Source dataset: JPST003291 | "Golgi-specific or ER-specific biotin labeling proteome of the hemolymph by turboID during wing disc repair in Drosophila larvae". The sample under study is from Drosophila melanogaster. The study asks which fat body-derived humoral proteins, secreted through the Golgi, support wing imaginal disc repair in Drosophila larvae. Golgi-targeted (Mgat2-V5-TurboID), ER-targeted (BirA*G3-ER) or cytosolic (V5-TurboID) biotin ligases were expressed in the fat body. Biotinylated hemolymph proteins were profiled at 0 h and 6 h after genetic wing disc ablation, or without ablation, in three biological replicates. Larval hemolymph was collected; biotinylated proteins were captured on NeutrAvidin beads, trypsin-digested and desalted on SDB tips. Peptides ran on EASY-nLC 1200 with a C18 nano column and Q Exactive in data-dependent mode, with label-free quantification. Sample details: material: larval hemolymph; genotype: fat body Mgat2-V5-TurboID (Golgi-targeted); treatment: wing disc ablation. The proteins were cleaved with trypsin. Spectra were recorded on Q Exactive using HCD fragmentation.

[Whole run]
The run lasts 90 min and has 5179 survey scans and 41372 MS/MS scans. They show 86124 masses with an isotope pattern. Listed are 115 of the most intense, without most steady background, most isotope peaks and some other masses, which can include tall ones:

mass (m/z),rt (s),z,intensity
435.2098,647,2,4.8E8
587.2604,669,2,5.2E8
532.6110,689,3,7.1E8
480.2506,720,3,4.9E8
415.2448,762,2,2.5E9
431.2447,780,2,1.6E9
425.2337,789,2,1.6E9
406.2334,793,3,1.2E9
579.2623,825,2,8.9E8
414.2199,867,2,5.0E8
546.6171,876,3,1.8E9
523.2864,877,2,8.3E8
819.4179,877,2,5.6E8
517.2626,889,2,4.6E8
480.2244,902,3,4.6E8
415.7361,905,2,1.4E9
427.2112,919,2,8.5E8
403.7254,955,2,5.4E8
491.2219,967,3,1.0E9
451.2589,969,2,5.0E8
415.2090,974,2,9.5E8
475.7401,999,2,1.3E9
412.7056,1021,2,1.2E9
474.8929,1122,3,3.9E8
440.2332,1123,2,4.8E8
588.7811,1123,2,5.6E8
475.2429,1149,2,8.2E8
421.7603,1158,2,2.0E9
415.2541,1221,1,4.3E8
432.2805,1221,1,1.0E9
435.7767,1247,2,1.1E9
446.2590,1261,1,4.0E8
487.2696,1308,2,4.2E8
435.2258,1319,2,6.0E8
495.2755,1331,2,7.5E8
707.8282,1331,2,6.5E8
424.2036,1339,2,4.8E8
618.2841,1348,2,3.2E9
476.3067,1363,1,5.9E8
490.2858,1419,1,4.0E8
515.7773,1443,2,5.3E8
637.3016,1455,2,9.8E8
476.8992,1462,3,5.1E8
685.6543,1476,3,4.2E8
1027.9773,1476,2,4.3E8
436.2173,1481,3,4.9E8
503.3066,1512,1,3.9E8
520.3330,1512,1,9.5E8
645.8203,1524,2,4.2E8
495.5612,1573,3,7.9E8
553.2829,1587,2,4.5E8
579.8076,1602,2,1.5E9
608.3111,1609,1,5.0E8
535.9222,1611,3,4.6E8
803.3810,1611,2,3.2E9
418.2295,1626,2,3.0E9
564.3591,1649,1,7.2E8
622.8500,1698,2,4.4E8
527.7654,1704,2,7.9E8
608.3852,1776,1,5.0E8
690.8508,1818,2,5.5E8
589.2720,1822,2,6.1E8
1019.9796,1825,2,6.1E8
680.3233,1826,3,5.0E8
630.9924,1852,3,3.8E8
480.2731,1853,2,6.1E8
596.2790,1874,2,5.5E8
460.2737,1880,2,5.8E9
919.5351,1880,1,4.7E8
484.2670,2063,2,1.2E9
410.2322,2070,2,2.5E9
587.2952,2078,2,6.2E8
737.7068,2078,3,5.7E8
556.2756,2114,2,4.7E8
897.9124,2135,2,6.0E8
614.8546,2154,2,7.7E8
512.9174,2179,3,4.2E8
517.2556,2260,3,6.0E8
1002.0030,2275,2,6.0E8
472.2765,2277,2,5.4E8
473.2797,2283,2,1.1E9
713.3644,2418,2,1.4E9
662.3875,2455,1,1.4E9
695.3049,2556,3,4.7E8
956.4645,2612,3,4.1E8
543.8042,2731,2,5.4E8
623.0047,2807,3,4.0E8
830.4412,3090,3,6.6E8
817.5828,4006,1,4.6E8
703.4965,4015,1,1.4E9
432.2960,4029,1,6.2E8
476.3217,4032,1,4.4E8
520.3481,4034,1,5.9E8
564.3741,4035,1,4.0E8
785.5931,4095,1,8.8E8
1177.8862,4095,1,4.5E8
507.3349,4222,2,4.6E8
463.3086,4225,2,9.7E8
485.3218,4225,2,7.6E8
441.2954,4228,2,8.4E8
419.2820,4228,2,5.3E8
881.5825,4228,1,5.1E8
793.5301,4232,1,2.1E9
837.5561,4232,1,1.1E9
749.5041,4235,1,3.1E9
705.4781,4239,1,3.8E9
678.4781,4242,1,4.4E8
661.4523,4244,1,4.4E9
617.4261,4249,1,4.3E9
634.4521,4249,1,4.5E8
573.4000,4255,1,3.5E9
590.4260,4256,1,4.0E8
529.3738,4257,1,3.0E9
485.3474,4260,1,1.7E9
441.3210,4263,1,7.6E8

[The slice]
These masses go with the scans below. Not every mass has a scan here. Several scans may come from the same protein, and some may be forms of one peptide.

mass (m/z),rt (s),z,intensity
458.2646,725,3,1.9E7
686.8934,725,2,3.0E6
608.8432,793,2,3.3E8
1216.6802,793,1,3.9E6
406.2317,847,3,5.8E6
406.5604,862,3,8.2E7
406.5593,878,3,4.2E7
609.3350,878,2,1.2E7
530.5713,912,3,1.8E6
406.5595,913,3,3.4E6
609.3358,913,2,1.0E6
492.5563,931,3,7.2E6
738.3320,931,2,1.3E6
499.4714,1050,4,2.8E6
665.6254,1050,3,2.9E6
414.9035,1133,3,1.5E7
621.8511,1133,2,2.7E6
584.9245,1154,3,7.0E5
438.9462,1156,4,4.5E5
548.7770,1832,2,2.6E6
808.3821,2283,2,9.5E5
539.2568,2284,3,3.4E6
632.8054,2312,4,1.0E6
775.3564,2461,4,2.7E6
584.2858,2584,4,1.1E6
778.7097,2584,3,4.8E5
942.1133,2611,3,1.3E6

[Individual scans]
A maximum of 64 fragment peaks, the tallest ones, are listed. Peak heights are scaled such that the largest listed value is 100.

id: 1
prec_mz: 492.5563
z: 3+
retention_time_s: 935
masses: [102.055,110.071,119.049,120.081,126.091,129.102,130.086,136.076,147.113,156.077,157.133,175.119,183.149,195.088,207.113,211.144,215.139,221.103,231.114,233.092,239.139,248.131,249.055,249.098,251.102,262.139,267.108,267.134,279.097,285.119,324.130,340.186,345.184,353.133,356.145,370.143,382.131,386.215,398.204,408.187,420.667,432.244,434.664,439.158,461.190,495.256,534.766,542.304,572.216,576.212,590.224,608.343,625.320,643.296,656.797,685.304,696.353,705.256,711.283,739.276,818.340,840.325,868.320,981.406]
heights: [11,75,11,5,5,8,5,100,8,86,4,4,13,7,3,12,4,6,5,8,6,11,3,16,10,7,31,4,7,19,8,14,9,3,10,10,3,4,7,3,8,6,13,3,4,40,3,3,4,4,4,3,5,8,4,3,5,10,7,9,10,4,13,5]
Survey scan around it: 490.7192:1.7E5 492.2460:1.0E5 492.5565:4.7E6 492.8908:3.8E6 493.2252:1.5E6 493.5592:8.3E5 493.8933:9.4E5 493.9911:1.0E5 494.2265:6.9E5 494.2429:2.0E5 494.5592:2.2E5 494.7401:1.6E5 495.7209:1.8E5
Interpreted peaks:
ion	m/z
immonium E	102.055
immonium H	110.071
immonium Y	136.076
y1	156.077
int(IP-28)	183.149
int(HG)	195.088
int(IP)	211.144
y4^2	248.131
a2	251.102
y2-18	267.108
b2	279.097
y2	285.119
int(EHG)	324.130
int(EIP)	340.186
b6^2	370.143
y3	398.204
b7^2	434.664
int(DEHG)	439.158
int(EHGH)	461.190
y4	495.256
y9^2	534.766
y5	608.343
y11^2	656.797
a6	711.283
b6	739.276
a7	840.325
b7	868.320
b8	981.406
Likeliest peptide: YDEHGHEIPLEH
ID confidence: confident
From: Larval serum protein 2 (Lsp2, Q24388)

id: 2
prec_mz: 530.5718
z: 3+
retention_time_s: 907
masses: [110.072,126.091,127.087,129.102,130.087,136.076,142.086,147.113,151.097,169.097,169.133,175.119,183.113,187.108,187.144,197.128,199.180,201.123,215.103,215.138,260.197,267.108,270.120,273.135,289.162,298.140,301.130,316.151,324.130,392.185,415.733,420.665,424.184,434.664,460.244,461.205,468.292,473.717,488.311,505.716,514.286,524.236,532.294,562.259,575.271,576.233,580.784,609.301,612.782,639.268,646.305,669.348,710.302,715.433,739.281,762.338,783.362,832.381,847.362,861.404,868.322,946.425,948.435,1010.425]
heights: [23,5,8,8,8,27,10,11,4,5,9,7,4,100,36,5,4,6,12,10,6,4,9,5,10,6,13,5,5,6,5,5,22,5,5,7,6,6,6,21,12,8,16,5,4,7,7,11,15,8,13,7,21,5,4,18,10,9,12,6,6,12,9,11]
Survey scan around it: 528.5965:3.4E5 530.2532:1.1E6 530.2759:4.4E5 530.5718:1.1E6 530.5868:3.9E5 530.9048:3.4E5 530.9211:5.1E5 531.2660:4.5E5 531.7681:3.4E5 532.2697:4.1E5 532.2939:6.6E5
Interpreted peaks:
ion	m/z
immonium H	110.072
immonium Y	136.076
y2	270.120
b7^2	434.664
y5	609.301
b6	739.281
b7	868.322
Likeliest peptide: YDEHGHEIPLEHN
ID confidence: tentative
From: Larval serum protein 2 (Lsp2, Q24388), if the peptide is right

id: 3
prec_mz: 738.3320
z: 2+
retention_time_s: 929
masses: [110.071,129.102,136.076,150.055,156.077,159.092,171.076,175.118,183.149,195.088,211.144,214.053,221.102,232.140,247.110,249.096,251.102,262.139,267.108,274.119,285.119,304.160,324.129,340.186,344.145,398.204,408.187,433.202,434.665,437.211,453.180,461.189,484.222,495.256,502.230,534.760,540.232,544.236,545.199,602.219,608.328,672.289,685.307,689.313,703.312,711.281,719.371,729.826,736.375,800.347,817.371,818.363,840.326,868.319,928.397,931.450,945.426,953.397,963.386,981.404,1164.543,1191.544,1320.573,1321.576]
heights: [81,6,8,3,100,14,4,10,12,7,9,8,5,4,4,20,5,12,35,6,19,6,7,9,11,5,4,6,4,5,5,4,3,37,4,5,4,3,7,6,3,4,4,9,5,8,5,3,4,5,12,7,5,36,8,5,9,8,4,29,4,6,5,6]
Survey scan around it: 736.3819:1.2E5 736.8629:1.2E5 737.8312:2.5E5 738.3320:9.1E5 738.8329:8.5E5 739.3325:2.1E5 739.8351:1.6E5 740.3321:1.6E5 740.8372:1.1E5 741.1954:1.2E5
The same neutral mass as scan 1, at another charge and at about the same time. Shared peaks include scan 1's b7, b7^2, b8, y1, y2, y3, y4 and y9^2.
Interpreted peaks:
ion	m/z
immonium H	110.071
immonium Y	136.076
y1	156.077
int(IP-28)	183.149
int(HG)	195.088
int(IP)	211.144
a2	251.102
y2-18	267.108
y2	285.119
int(EHG)	324.129
int(EIP)	340.186
y3	398.204
b7^2	434.665
int(GHEI)	437.211
int(EHGH)	461.189
y4	495.256
y9^2	534.760
b4	545.199
b5	602.219
y6-18	719.371
parent-17^2	729.826
a7	840.326
b7	868.319
y8	931.450
b8-18	963.386
b8	981.404
b10	1191.544
b11	1320.573
b11+i	1321.576
Likeliest peptide: YDEHGHEIPLEH
ID confidence: confident
From: Larval serum protein 2 (Lsp2, Q24388)

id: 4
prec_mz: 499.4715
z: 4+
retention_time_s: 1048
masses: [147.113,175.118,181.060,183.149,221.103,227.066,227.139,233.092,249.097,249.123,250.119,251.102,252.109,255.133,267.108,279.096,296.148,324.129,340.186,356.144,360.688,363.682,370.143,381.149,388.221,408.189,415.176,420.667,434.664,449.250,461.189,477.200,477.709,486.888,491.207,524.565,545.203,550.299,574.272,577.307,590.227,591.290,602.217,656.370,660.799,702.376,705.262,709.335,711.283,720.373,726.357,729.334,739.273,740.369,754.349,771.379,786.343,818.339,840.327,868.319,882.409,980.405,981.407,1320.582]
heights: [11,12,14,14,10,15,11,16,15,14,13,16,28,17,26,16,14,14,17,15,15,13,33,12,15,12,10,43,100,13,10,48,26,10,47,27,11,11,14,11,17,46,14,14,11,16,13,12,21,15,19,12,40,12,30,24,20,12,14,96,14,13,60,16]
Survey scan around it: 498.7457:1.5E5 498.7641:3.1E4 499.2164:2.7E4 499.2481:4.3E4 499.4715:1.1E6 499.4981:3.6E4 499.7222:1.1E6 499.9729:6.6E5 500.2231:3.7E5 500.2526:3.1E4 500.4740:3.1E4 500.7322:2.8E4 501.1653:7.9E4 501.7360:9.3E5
Relative to scan 3, this peptide measures about 519.21 Da heavier. The peaks in common include scan 3's b4, b5, b7, b7^2, b8 and b11.
Interpreted peaks:
ion	m/z
a2	251.102
b2	279.096
int(EHG)	324.129
int(EIP)	340.186
b6^2	370.143
int(EHN)	381.149
b7^2	434.664
int(EHGH)	461.189
b8^2	491.207
b13^3	524.565
b4	545.203
int(PLEHN)	591.290
b5	602.217
b11^2	660.799
a6	711.283
b12^2	729.334
b6	739.273
int(PLEHNY)	754.349
b13^2	786.343
a7	840.327
b7	868.319
b8	981.407
b11	1320.582
Likeliest peptide: YDEHGHEIPLEHNYQN
ID confidence: confident
From: Larval serum protein 2 (Lsp2, Q24388)

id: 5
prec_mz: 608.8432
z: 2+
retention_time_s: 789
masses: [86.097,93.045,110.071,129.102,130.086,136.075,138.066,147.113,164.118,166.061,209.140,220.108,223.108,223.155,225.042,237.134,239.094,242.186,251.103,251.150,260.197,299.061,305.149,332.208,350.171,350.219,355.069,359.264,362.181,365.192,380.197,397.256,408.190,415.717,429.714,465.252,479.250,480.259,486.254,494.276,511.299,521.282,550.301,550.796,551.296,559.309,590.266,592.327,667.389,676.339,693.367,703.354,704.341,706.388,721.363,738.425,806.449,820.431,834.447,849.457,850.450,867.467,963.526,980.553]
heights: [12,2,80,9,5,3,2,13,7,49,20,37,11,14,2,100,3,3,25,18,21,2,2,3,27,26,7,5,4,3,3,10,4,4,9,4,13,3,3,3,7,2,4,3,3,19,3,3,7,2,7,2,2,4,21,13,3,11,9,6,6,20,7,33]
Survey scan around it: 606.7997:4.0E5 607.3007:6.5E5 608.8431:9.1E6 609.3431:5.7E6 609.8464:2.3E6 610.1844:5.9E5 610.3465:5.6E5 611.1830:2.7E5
Interpreted peaks:
ion	m/z
immonium L/I	86.097
immonium H	110.071
y1-18	129.102
y1-17	130.086
y1	147.113
a2	209.140
int(HL-28)	223.155
b2	237.134
y2-18	242.186
int(HL)	251.150
y2	260.197
b3-18	332.208
b3	350.219
int(NHI)	365.192
y3	397.256
b9^2	479.250
y4-17	494.276
y4	511.299
b5	550.301
y10-17^2	550.796
y10-17^2+i	551.296
y10^2	559.309
y6	667.389
b7	706.388
y7	738.425
b8	820.431
y8-18	849.457
y8-17	850.450
y8	867.467
y9-17	963.526
y9	980.553
Likeliest peptide: VHLEAGVNHIK
ID confidence: confident
From: Larval serum protein 2 (Lsp2, Q24388)

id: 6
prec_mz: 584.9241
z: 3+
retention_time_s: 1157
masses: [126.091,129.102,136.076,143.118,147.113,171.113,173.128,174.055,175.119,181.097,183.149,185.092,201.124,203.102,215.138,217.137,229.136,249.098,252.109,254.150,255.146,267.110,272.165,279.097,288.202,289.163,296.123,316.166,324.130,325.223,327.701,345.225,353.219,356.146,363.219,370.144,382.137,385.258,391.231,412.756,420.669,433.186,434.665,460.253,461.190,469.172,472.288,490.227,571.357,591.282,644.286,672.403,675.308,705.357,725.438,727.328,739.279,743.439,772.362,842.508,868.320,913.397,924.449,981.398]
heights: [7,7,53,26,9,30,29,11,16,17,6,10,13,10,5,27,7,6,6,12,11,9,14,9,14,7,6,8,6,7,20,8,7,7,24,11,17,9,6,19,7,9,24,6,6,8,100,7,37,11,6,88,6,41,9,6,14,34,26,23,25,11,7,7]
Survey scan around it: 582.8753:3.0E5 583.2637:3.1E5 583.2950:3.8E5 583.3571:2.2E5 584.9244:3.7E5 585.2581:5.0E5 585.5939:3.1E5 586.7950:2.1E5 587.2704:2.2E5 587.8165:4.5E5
Relative to scan 4, this peptide measures about 242.11 Da lighter. Recurring here: that scan's b2, b6, b6^2, b7, b7^2 and b8.
Interpreted peaks:
ion	m/z
immonium Y	136.076
b2	279.097
y2	296.123
b6^2	370.144
y3	433.186
b7^2	434.665
y5	675.308
b6	739.279
y6	772.362
b7	868.320
b8	981.398
Likeliest peptide: YDEHGHEIPLEHNY
ID confidence: confident
From: Larval serum protein 2 (Lsp2, Q24388)

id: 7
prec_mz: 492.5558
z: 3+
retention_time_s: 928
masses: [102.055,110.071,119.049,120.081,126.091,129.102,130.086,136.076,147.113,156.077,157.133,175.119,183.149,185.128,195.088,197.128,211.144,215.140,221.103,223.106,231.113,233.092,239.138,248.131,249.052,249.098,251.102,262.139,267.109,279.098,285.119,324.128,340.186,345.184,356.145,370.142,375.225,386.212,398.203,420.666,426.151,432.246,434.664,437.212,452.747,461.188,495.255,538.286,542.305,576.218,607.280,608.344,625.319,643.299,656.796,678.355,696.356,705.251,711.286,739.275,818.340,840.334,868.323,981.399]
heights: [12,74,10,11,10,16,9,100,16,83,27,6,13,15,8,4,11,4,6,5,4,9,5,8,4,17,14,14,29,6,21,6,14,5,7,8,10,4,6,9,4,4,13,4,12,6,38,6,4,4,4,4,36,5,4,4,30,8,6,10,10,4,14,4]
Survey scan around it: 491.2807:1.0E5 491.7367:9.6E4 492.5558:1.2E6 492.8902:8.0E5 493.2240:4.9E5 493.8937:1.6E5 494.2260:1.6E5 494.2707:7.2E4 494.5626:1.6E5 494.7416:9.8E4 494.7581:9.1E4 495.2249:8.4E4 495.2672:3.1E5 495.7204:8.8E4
Same precursor as scan 1 and at about the same time. Recurring here: that scan's b8, y1, y2, y3, y4, y4^2, y5 and y11^2.
Interpreted peaks:
ion	m/z
immonium E	102.055
immonium H	110.071
immonium Y	136.076
y1	156.077
int(IP-28)	183.149
int(HG)	195.088
int(IP)	211.144
y4^2	248.131
a2	251.102
y2-18	267.109
b2	279.098
y2	285.119
int(EHG)	324.128
int(EIP)	340.186
b6^2	370.142
y3	398.203
b7^2	434.664
int(GHEI)	437.212
int(EHGH)	461.188
y4	495.255
y5	608.344
y11^2	656.796
a6	711.286
b6	739.275
b7	868.323
b8	981.399
Likeliest peptide: YDEHGHEIPLEH
ID confidence: confident
From: Larval serum protein 2 (Lsp2, Q24388)

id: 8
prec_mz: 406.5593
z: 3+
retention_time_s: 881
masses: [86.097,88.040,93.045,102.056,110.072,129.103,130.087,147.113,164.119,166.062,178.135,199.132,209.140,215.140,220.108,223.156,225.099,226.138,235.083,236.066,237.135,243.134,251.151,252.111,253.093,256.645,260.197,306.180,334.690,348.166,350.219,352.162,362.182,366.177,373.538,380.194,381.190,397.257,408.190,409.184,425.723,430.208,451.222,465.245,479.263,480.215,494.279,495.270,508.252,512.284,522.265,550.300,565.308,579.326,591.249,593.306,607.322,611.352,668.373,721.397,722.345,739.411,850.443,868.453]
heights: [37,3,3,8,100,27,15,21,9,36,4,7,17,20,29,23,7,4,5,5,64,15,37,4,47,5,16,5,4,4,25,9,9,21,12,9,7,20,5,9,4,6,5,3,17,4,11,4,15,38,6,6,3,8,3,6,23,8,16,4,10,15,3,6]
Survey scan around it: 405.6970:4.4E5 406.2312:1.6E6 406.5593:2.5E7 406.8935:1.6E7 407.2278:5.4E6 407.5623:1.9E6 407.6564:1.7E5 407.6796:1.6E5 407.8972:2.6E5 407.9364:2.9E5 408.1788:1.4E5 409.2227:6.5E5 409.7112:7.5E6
Relative to scan 5, the neutral mass is about 0.98 Da heavier. Recurring here: scan 5's b2, b3, b5, y1, y2 and y3. Moved by the same mass: scan 5's y4 to 512.284, y6 to 668.373, y7 to 739.411, y8 to 868.453.
Interpreted peaks:
ion	m/z
immonium L/I	86.097
immonium E	102.056
immonium H	110.072
y1-18	129.103
y1-17	130.087
y1	147.113
y3^2	199.132
a2	209.140
int(LE-28)	215.140
int(HL-28)	223.156
int(N[Deamidated]H-28)	225.099
b2	237.135
int(LE)	243.134
int(HL)	251.151
int(N[Deamidated]H)	253.093
y4^2	256.645
y2	260.197
y5^2	306.180
y6^2	334.690
b3	350.219
int(VN[Deamidated]H)	352.162
int(HLE-18)	362.182
int(N[Deamidated]HI)	366.177
y10^3	373.538
int(HLE)	380.194
y3	397.257
int(GVN[Deamidated]H)	409.184
y8-18^2	425.723
int(VN[Deamidated]HI)	465.245
b4	479.263
y4	512.284
b5	550.300
a6	579.326
b6	607.322
y5	611.352
y6	668.373
y7	739.411
y8-18	850.443
y8	868.453
Likeliest peptide: VHLEAGVN[Deamidated]HIK
ID confidence: confident
From: Larval serum protein 2 (Lsp2, Q24388)

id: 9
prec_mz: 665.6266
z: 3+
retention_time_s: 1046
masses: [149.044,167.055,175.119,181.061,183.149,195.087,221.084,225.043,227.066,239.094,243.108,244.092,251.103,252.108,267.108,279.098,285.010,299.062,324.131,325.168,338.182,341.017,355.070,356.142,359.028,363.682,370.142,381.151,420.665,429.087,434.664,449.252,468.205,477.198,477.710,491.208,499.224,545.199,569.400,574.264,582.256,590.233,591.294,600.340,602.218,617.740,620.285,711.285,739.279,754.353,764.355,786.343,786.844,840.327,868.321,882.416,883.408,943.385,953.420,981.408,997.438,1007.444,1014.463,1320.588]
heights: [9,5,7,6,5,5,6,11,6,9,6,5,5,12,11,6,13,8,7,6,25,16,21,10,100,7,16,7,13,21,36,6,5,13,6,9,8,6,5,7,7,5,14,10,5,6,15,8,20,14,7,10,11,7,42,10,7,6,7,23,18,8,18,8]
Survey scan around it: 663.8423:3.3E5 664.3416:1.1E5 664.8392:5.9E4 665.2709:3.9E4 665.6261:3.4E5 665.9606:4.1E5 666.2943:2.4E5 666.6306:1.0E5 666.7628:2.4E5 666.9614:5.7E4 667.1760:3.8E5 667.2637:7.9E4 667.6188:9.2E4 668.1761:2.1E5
The same neutral mass as scan 4, at another charge and at about the same time. Shared peaks include scan 4's b6, b6^2, b7, b7^2, b8, b8^2, b11 and b13^2.
Interpreted peaks:
ion	m/z
y2-18	243.108
y2-17	244.092
a2	251.103
b2	279.098
int(EHG)	324.131
b6^2	370.142
int(EHN)	381.151
b7^2	434.664
b8^2	491.208
y8-17^2	499.224
b4	545.199
b5	602.218
y10-17^2	620.285
a6	711.285
b6	739.279
int(PLEHNY)	754.353
b13^2	786.343
b13^2+i	786.844
a7	840.327
b7	868.321
b8	981.408
y8-17	997.438
y8	1014.463
b11	1320.588
Likeliest peptide: YDEHGHEIPLEHNYQN
ID confidence: confident
From: Larval serum protein 2 (Lsp2, Q24388)

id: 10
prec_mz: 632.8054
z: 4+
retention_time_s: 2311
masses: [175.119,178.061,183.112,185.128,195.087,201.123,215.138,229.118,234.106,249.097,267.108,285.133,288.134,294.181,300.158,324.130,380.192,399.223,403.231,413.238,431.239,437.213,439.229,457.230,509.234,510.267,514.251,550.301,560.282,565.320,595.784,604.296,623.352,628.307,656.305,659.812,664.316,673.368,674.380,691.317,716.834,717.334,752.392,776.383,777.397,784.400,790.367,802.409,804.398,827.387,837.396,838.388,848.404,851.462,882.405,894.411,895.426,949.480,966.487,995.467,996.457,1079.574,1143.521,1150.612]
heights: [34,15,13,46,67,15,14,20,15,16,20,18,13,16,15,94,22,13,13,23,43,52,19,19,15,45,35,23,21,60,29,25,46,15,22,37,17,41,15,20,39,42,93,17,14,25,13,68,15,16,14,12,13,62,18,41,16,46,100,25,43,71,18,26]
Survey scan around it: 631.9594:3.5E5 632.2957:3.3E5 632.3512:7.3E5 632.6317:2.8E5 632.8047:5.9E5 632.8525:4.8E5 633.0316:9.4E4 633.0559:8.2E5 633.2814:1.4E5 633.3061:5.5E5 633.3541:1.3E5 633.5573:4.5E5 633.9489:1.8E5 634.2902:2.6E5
Interpreted peaks:
ion	m/z
b2	195.087
y2	294.181
b3	324.130
int(HEI)	380.192
y3	431.239
b4	437.213
b8^2	457.230
int(ELEH)	509.234
b9^2	514.251
y4	560.282
b10^2	595.784
parent-18^4	628.307
b11^2	659.812
y5	673.368
b12^2	716.834
b12^2+i	717.334
y6-18	784.400
b13^2	790.367
y6	802.409
y7	949.480
Likeliest peptide: GHEIPLEHNYQNFFELEHFK
ID confidence: confident
From: Larval serum protein 2 (Lsp2, Q24388)

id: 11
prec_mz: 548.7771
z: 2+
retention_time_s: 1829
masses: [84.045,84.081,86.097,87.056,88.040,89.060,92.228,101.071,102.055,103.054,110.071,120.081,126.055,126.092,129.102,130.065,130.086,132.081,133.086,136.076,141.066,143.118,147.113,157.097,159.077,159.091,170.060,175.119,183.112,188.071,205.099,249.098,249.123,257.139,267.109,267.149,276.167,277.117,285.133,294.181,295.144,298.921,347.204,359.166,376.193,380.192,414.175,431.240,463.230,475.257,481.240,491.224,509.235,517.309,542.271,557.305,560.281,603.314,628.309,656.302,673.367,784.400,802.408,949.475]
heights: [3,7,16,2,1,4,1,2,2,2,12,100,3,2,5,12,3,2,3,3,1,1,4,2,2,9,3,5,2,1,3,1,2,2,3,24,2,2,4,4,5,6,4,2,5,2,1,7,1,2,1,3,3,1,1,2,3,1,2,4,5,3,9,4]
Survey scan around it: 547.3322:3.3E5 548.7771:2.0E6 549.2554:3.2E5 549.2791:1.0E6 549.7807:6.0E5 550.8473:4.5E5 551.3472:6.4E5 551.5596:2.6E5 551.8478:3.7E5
Compared with scan 10, this peptide measures about 1431.65 Da lighter. The peaks in common include that scan's y2, y3, y4, y5, y6 and y7.
Interpreted peaks:
ion	m/z
immonium E-18	84.045
immonium K-17	84.081
immonium L/I	86.097
immonium E	102.055
immonium H	110.071
immonium F	120.081
y1-18	129.102
y1-17	130.086
y1	147.113
int(EH-18)	249.098
int(FE-28)	249.123
int(HF-28)	257.139
int(EH)	267.109
a2	267.149
int(FE)	277.117
int(HF)	285.133
y2	294.181
b2	295.144
int(LEH)	380.192
int(EHF)	414.175
y3	431.240
int(ELEH)	509.235
y4-18	542.271
y4	560.281
y5	673.367
y6-18	784.400
y6	802.408
y7	949.475
Likeliest peptide: FFELEHFK
ID confidence: confident
From: Larval serum protein 2 (Lsp2, Q24388)

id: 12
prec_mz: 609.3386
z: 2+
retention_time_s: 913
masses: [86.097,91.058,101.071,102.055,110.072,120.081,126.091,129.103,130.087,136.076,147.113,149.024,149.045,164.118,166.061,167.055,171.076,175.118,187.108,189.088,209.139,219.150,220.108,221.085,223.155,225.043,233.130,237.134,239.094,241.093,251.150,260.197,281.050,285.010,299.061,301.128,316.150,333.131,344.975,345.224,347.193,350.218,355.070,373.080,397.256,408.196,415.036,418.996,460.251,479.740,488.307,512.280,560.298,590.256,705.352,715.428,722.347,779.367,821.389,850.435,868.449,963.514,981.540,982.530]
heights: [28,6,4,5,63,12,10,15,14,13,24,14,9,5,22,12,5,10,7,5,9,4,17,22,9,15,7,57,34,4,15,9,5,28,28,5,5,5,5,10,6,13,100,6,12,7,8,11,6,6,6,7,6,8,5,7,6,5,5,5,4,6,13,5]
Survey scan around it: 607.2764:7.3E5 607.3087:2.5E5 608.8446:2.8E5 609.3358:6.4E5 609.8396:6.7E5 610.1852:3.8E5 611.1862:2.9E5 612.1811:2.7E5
Same neutral mass as scan 8, at another charge. Shared peaks include scan 8's b2, b3, y1, y2, y3, y4 and y8.
Interpreted peaks:
ion	m/z
immonium L/I	86.097
immonium E	102.055
immonium H	110.072
y1-18	129.103
y1-17	130.087
y1	147.113
a2	209.139
b2	237.134
y2	260.197
b3	350.218
y3	397.256
b9^2	479.740
y4	512.280
y8-18	850.435
y8	868.449
y9-18	963.514
y9	981.540
Likeliest peptide: VHLEAGVN[Deamidated]HIK
ID confidence: confident
From: Larval serum protein 2 (Lsp2, Q24388)

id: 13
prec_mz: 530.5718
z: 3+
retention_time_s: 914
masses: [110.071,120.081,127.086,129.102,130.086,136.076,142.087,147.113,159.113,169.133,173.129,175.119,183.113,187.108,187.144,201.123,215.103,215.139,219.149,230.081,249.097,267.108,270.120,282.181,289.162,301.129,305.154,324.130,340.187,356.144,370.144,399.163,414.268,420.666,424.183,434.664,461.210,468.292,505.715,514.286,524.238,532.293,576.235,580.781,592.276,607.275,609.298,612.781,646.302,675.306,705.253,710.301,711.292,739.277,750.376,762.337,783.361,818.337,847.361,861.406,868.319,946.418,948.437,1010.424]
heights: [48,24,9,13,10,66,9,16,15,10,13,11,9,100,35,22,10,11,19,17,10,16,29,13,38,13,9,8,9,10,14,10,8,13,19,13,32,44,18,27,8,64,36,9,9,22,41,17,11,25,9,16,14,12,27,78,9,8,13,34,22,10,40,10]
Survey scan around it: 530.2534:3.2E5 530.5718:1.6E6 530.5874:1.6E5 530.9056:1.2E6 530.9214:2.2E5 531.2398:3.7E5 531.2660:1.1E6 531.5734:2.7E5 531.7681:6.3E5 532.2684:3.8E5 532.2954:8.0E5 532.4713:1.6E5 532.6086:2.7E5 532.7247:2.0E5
Against scan 3, this peptide measures about 114.04 Da heavier. Shared peaks include scan 3's b7 and b7^2. Shifted by that mass: scan 3's y1 to 270.120 (y2 here), y2 to 399.163 (y3 here), y4 to 609.298 (y5 here).
Interpreted peaks:
ion	m/z
immonium H	110.071
immonium Y	136.076
y2	270.120
y5^2	305.154
int(EHG)	324.130
int(EIP)	340.187
b6^2	370.144
y3	399.163
b7^2	434.664
y5-17	592.276
y5	609.298
b6	739.277
b7	868.319
Likeliest peptide: YDEHGHEIPLEHN
ID confidence: leaning
From: Larval serum protein 2 (Lsp2, Q24388), if the peptide is right

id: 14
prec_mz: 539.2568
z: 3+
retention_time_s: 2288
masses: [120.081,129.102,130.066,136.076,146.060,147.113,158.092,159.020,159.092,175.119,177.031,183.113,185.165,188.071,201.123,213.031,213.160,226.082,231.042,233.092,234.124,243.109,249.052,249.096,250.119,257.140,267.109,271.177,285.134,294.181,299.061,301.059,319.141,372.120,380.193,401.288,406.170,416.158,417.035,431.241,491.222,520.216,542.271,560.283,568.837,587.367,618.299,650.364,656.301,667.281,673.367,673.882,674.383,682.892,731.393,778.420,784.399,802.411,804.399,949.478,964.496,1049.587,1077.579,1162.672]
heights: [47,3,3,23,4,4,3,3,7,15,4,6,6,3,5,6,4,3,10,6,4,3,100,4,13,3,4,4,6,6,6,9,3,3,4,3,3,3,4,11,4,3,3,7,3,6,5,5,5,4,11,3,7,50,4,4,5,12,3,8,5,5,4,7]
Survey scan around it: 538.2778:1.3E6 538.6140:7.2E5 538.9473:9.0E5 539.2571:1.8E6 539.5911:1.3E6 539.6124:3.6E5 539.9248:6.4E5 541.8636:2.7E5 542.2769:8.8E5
Relative to scan 11, this peptide measures about 519.21 Da heavier. Shared peaks include that scan's y1, y2, y3, y4, y5, y6 and y7.
Interpreted peaks:
ion	m/z
immonium F	120.081
y1-18	129.102
immonium Y	136.076
y1	147.113
a2	250.119
y2	294.181
int(LEH)	380.193
b3	406.170
y3	431.241
b4	520.216
y4-18	542.271
y4	560.283
b5	667.281
y5	673.367
y6-18	784.399
y6	802.411
y7	949.478
Likeliest peptide: NYQNFFELEHFK
ID confidence: confident
From: Larval serum protein 2 (Lsp2, Q24388)

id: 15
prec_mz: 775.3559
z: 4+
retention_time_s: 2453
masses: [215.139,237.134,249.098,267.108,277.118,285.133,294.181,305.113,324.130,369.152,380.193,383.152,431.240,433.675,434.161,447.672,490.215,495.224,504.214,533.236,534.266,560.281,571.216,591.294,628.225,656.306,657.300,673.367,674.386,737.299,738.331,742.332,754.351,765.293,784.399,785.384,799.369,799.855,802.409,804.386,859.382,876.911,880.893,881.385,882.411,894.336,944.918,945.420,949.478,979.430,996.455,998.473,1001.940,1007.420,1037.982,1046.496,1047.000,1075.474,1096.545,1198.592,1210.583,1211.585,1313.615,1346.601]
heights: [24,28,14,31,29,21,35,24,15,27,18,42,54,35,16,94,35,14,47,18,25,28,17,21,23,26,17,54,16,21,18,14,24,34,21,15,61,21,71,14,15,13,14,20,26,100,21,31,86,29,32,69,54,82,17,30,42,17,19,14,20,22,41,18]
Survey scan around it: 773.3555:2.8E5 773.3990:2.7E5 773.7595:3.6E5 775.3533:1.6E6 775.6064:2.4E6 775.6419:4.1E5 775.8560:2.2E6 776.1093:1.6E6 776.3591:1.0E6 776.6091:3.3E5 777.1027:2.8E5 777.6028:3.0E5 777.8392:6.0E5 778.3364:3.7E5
Relative to scan 10, the neutral mass is about 570.20 Da heavier. Recurring here: that scan's y2, y3, y4, y5, y6 and y7. Moved by the same mass, divided by the ion's charge: scan 10's b2 to 765.293 (b6 here), b3 to 894.336 (b7 here), b4 to 1007.420 (b8 here), b8^2 to 742.332 (b12^2 here), b10^2 to 880.893 (b14^2 here).
Interpreted peaks:
ion	m/z
int(EH-18)	249.098
int(EH)	267.108
a2	277.118
int(HF)	285.133
y2	294.181
b2	305.113
int(EHG)	324.130
int(HEI)	380.193
b6^2	383.152
y3	431.240
b3	434.161
b7^2	447.672
b12^3	495.224
b8^2	504.214
b13^3	533.236
y4	560.281
b4	571.216
y5	673.367
a6	737.299
b12^2	742.332
int(PLEHNY)	754.351
b6	765.293
y6-18	784.399
y6-17	785.384
y6	802.409
y13^2	876.911
b14^2	880.893
b7	894.336
b15^2	944.918
b15^2+i	945.420
y7	949.478
a8	979.430
b16^2	1001.940
b8	1007.420
y16-17^2	1037.982
y16^2	1046.496
y16^2+i	1047.000
b17^2	1075.474
y8	1096.545
y9	1210.583
y9+i	1211.585
b11	1346.601
Likeliest peptide: [Delta:H(2)C(2)]-YDEHGHEIPLEHNYQNFFELEHFK
ID confidence: fairly confident
From: Larval serum protein 2 (Lsp2, Q24388)

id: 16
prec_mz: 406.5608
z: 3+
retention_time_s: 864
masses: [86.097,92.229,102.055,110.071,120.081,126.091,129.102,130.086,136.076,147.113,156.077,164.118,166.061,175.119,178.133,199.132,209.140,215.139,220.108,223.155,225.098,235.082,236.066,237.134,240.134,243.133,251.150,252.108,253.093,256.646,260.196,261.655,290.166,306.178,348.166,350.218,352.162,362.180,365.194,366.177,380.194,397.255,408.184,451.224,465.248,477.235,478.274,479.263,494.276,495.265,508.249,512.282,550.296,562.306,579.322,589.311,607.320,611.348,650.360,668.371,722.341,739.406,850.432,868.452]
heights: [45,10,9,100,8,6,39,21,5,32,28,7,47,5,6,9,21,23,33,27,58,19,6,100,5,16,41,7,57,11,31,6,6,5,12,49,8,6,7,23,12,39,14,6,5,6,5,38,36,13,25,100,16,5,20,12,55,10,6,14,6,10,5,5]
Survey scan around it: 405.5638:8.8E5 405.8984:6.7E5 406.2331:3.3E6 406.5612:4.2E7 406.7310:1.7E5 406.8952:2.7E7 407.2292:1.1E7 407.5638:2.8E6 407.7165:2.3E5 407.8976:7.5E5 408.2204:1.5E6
The same neutral mass as scan 12, in a different charge state. Shared peaks include scan 12's b2, b3, y1, y2, y3, y4 and y8.
Interpreted peaks:
ion	m/z
immonium L/I	86.097
immonium E	102.055
immonium H	110.071
y1-18	129.102
y1-17	130.086
y1	147.113
y3^2	199.132
a2	209.140
int(LE-28)	215.139
int(HL-28)	223.155
int(N[Deamidated]H-28)	225.098
b2	237.134
b4^2	240.134
int(LE)	243.133
int(HL)	251.150
int(N[Deamidated]H)	253.093
y4^2	256.646
y2	260.196
y5^2	306.178
b3	350.218
int(VN[Deamidated]H)	352.162
int(HLE-18)	362.180
int(N[Deamidated]HI)	366.177
int(HLE)	380.194
y3	397.255
int(VN[Deamidated]HI)	465.248
b4	479.263
y4	512.282
b5	550.296
a6	579.322
b6-18	589.311
b6	607.320
y5	611.348
y6	668.371
y7	739.406
y8-18	850.432
y8	868.452
Likeliest peptide: VHLEAGVN[Deamidated]HIK
ID confidence: confident
From: Larval serum protein 2 (Lsp2, Q24388)

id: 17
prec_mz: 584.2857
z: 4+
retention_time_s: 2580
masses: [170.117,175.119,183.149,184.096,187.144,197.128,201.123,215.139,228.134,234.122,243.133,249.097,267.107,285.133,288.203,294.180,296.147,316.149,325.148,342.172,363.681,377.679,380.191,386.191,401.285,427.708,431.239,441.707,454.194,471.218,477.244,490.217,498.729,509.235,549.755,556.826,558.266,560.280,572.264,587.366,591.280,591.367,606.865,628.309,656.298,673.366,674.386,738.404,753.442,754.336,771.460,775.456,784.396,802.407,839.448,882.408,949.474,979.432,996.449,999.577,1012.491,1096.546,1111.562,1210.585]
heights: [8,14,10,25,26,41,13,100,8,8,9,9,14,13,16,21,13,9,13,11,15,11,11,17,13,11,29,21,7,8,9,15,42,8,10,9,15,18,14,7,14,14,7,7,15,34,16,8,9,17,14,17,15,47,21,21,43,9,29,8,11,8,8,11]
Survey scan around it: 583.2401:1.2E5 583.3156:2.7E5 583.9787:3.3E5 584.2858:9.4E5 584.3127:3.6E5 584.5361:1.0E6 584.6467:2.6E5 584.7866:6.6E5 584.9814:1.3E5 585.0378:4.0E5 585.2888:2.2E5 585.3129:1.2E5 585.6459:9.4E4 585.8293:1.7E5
Against scan 10, the neutral mass is about 194.08 Da lighter. The peaks in common include scan 10's y2, y3, y4, y5, y6 and y7. Shifted by that mass: that scan's b4 to 243.133 (b2 here).
Interpreted peaks:
ion	m/z
a2	215.139
b2	243.133
y2	294.180
int(LEH)	380.191
y3	431.239
int(PLEH)	477.244
int(ELEH)	509.235
y4	560.280
y5	673.366
y6-18	784.396
y6	802.407
y7	949.474
y8	1096.546
y9	1210.585
Likeliest peptide: EIPLEHNYQNFFELEHFK
ID confidence: confident
From: Larval serum protein 2 (Lsp2, Q24388)

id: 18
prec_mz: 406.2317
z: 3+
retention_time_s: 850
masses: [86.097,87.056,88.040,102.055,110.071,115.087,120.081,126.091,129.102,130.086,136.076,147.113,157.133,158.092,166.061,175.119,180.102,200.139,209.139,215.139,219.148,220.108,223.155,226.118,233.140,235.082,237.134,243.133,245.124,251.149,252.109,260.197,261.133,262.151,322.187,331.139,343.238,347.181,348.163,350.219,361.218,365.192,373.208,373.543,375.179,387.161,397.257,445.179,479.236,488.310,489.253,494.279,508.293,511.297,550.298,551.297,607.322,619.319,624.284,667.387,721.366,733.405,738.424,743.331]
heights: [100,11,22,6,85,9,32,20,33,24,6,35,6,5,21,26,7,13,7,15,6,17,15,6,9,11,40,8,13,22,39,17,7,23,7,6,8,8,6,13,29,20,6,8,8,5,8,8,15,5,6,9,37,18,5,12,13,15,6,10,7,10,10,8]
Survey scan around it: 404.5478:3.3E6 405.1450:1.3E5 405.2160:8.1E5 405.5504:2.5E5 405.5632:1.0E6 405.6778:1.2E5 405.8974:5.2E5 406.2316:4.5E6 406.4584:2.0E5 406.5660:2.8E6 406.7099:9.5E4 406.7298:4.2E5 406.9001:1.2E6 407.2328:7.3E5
The same neutral mass as scan 5, at another charge. The peaks in common include that scan's b3, b5, y1, y2, y3, y4, y6 and y7.
Interpreted peaks:
ion	m/z
immonium L/I	86.097
immonium N	87.056
immonium E	102.055
immonium H	110.071
y1-18	129.102
y1-17	130.086
y1	147.113
a2	209.139
b2	237.134
y2	260.197
b3	350.219
int(NHI)	365.192
y10^3	373.208
y3	397.257
y4	511.297
b5	550.298
b6	607.322
y6	667.387
y7	738.424
Likeliest peptide: VHLEAGVNHIK
ID confidence: confident
From: Larval serum protein 2 (Lsp2, Q24388)

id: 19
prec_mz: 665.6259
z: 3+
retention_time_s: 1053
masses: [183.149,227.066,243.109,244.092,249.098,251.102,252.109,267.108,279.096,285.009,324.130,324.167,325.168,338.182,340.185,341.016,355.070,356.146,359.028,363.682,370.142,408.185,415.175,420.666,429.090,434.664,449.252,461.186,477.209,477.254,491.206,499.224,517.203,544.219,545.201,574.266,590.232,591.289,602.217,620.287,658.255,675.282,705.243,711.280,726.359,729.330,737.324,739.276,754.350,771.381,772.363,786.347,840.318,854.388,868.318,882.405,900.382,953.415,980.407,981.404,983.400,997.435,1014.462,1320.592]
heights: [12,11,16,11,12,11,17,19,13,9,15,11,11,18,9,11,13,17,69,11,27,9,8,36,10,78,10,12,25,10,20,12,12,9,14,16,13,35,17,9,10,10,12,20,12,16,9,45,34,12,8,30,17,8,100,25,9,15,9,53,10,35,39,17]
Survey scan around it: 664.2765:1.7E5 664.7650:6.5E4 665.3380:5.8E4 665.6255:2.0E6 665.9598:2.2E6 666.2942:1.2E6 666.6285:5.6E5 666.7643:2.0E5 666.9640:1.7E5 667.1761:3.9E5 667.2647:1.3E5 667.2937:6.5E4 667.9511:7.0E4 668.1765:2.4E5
The same neutral mass as scan 4, at another charge and at about the same time. Shared peaks include scan 4's b6^2, b7, b7^2, b8, b8^2, b11, b12^2 and b13^2.
Interpreted peaks:
ion	m/z
y2-18	243.109
y2-17	244.092
int(EH-18)	249.098
a2	251.102
int(HN)	252.109
int(EH)	267.108
b2	279.096
int(EHG)	324.130
int(EIP)	340.185
b6^2	370.142
int(HNY)	415.175
b7^2	434.664
int(EHGH)	461.186
b8^2	491.206
y8-17^2	499.224
a4	517.203
b4	545.201
int(PLEHN)	591.289
b5	602.217
y10-17^2	620.287
y5-17	658.255
y5	675.282
a6	711.280
b12^2	729.330
b6	739.276
int(PLEHNY)	754.350
b13^2	786.347
b7	868.318
y7-17	900.382
a8	953.415
b8	981.404
y8-17	997.435
y8	1014.462
b11	1320.592
Likeliest peptide: YDEHGHEIPLEHNYQN
ID confidence: confident
From: Larval serum protein 2 (Lsp2, Q24388)

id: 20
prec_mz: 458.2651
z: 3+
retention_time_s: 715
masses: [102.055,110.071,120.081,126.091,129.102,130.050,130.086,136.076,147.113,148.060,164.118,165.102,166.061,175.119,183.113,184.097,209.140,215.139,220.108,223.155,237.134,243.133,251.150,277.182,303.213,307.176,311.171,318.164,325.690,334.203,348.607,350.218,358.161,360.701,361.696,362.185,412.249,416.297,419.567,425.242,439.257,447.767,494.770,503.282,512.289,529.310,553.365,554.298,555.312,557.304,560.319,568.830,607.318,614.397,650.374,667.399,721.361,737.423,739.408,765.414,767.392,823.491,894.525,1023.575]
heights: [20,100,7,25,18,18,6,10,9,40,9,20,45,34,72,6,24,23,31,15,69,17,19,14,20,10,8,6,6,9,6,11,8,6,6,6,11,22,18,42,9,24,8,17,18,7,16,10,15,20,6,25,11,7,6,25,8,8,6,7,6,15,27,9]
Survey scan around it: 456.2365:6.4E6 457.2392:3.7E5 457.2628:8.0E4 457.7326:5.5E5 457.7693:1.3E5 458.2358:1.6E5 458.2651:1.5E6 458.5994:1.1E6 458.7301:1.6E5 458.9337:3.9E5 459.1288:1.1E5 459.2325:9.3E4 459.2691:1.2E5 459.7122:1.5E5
Relative to scan 18, this peptide measures about 156.10 Da heavier. Shared peaks include that scan's b2, b3 and b6. Moved by the same mass: that scan's y1 to 303.213 (y2 here), y2 to 416.297 (y3 here), y4 to 667.399 (y5 here), y6 to 823.491 (y7 here), y7 to 894.525 (y8 here).
Interpreted peaks:
ion	m/z
immonium E	102.055
immonium H	110.071
y1	175.119
a2	209.140
int(LE-28)	215.139
int(HL-28)	223.155
b2	237.134
int(LE)	243.133
int(HL)	251.150
y4^2	277.182
y2	303.213
y5-17^2	325.690
y5^2	334.203
b3	350.218
y7^2	412.249
y3	416.297
y11^3	425.242
y8-17^2	439.257
y8^2	447.767
y9-18^2	503.282
y9^2	512.289
y10-17^2	560.319
y10^2	568.830
b6	607.318
y5-17	650.374
y5	667.399
y7	823.491
y8	894.525
y9	1023.575
Likeliest peptide: VHLEAGVNHIKR
ID confidence: confident
From: Larval serum protein 2 (Lsp2, Q24388)

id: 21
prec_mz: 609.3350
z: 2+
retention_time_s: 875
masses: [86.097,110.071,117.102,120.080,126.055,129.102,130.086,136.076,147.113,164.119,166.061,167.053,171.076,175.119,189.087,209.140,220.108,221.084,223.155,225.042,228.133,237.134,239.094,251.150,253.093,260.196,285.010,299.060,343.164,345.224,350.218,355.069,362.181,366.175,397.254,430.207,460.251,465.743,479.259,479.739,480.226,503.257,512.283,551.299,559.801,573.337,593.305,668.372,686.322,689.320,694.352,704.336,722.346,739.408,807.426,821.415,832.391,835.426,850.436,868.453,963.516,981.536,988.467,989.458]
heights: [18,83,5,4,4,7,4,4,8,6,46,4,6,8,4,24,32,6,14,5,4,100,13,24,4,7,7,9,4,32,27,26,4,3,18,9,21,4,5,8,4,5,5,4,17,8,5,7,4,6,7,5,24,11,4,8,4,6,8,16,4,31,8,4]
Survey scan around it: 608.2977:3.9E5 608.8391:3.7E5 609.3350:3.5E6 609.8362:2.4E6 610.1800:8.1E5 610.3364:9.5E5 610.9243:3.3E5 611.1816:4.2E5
The same neutral mass as scan 8, in a different charge state and at about the same time. Shared peaks include scan 8's b4, y1, y2, y3, y4, y6, y7 and y8.
Interpreted peaks:
ion	m/z
immonium L/I	86.097
immonium H	110.071
y1-18	129.102
y1-17	130.086
y1	147.113
a2	209.140
int(HL-28)	223.155
int(AGV)	228.133
b2	237.134
int(HL)	251.150
int(N[Deamidated]H)	253.093
y2	260.196
b3	350.218
int(N[Deamidated]HI)	366.175
y3	397.254
b4	479.259
b9^2	479.739
y4	512.283
y10^2	559.801
y6	668.372
y7	739.408
b8	821.415
y8-18	850.436
y8	868.453
y9-18	963.516
y9	981.536
Likeliest peptide: VHLEAGVN[Deamidated]HIK
ID confidence: confident
From: Larval serum protein 2 (Lsp2, Q24388)

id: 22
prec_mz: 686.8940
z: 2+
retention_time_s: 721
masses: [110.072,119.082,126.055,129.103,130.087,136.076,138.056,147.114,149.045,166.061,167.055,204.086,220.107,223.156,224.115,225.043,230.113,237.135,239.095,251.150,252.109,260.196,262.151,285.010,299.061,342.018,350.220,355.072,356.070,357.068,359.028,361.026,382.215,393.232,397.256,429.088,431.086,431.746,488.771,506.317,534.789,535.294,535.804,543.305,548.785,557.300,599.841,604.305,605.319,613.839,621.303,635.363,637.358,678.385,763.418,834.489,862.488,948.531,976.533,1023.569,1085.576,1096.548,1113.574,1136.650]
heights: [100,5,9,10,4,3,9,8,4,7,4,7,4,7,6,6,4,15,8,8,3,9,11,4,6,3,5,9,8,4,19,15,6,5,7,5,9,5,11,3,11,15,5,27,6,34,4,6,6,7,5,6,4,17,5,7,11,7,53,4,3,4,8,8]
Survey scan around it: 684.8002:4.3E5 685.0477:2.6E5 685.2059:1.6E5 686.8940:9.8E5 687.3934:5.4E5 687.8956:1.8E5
The same neutral mass as scan 20, in a different charge state and at about the same time. Shared peaks include that scan's b2, b3 and y9.
Interpreted peaks:
ion	m/z
immonium H	110.072
b2	237.135
b3	350.220
b11^2	599.841
y11^2	637.358
parent-17^2	678.385
y9	1023.569
y10	1136.650
Likeliest peptide: VHLEAGVNHIKR
ID confidence: fairly confident
From: Larval serum protein 2 (Lsp2, Q24388)

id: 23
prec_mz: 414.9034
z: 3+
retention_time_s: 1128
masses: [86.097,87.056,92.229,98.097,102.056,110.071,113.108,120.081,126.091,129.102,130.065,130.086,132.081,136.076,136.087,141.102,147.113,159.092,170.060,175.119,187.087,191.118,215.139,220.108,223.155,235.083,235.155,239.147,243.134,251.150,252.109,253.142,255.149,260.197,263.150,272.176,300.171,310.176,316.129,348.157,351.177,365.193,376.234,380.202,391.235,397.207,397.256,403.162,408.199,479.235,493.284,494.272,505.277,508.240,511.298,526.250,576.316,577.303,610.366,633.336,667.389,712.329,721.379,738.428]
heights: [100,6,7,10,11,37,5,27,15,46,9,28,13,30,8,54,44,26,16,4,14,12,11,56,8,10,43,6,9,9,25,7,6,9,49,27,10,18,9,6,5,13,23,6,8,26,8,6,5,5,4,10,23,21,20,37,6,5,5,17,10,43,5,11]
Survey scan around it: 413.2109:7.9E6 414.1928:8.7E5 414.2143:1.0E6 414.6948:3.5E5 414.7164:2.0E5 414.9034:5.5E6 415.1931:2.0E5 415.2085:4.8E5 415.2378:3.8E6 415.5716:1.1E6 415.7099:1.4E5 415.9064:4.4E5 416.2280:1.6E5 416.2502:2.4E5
Relative to scan 18, this peptide measures about 26.02 Da heavier. The peaks in common include scan 18's y1, y2, y3, y4, y6 and y7. Shifted by that mass: that scan's b2 to 263.150, b3 to 376.234, b5 to 576.316, b6 to 633.336.
Interpreted peaks:
ion	m/z
immonium L/I	86.097
immonium N	87.056
a1	98.097
immonium E	102.056
immonium H	110.071
b1	126.091
y1-18	129.102
y1-17	130.086
b2^2	132.081
y1	147.113
int(LE-28)	215.139
int(HL-28)	223.155
a2	235.155
int(LE)	243.134
int(HL)	251.150
int(NH)	252.109
b4^2	253.142
y2	260.197
b2	263.150
int(VNH)	351.177
int(NHI)	365.193
b3	376.234
y3	397.256
int(GVNH)	408.199
y4-17	494.272
b4	505.277
y4	511.298
b5	576.316
y5	610.366
b6	633.336
y6	667.389
y7	738.428
Likeliest peptide: [Delta:H(2)C(2)]-VHLEAGVNHIK
ID confidence: fairly confident
From: Larval serum protein 2 (Lsp2, Q24388)

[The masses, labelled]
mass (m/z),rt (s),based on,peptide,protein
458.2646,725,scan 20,VHLEAGVNHIKR,Lsp2
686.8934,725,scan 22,VHLEAGVNHIKR,Lsp2
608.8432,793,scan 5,VHLEAGVNHIK,Lsp2
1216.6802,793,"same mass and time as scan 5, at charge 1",VHLEAGVNHIK,Lsp2
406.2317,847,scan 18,VHLEAGVNHIK,Lsp2
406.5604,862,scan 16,VHLEAGVN[Deamidated]HIK,Lsp2
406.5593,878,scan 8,VHLEAGVN[Deamidated]HIK,Lsp2
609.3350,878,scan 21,VHLEAGVN[Deamidated]HIK,Lsp2
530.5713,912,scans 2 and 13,YDEHGHEIPLEHN (uncertain),"Lsp2, if the peptide is right"
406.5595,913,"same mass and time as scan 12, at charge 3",VHLEAGVN[Deamidated]HIK,Lsp2
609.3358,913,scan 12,VHLEAGVN[Deamidated]HIK,Lsp2
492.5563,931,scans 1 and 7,YDEHGHEIPLEH,Lsp2
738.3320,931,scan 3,YDEHGHEIPLEH,Lsp2
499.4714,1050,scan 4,YDEHGHEIPLEHNYQN,Lsp2
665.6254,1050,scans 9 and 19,YDEHGHEIPLEHNYQN,Lsp2
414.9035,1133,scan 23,[Delta:H(2)C(2)]-VHLEAGVNHIK,Lsp2
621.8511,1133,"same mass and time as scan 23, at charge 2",[Delta:H(2)C(2)]-VHLEAGVNHIK,Lsp2
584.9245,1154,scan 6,YDEHGHEIPLEHNY,Lsp2
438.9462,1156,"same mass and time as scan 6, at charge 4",YDEHGHEIPLEHNY,Lsp2
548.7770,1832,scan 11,FFELEHFK,Lsp2
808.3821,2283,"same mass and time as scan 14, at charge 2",NYQNFFELEHFK,Lsp2
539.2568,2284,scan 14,NYQNFFELEHFK,Lsp2
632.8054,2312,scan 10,GHEIPLEHNYQNFFELEHFK,Lsp2
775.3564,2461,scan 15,[Delta:H(2)C(2)]-YDEHGHEIPLEHNYQNFFELEHFK,Lsp2
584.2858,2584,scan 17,EIPLEHNYQNFFELEHFK,Lsp2
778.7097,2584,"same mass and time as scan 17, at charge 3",EIPLEHNYQNFFELEHFK,Lsp2
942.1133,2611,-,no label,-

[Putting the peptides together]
- Scans 1, 3, 4, 5, 6, 7, 8, 9, 10, 11, 12, 14, 15, 16, 17, 18, 19, 20, 21, 22 and 23: 10 peptides of Larval serum protein 2 (Lsp2, Q24388). These scans cover residues 531-566 of its 701 residues. Scans 2 and 13 may belong here too.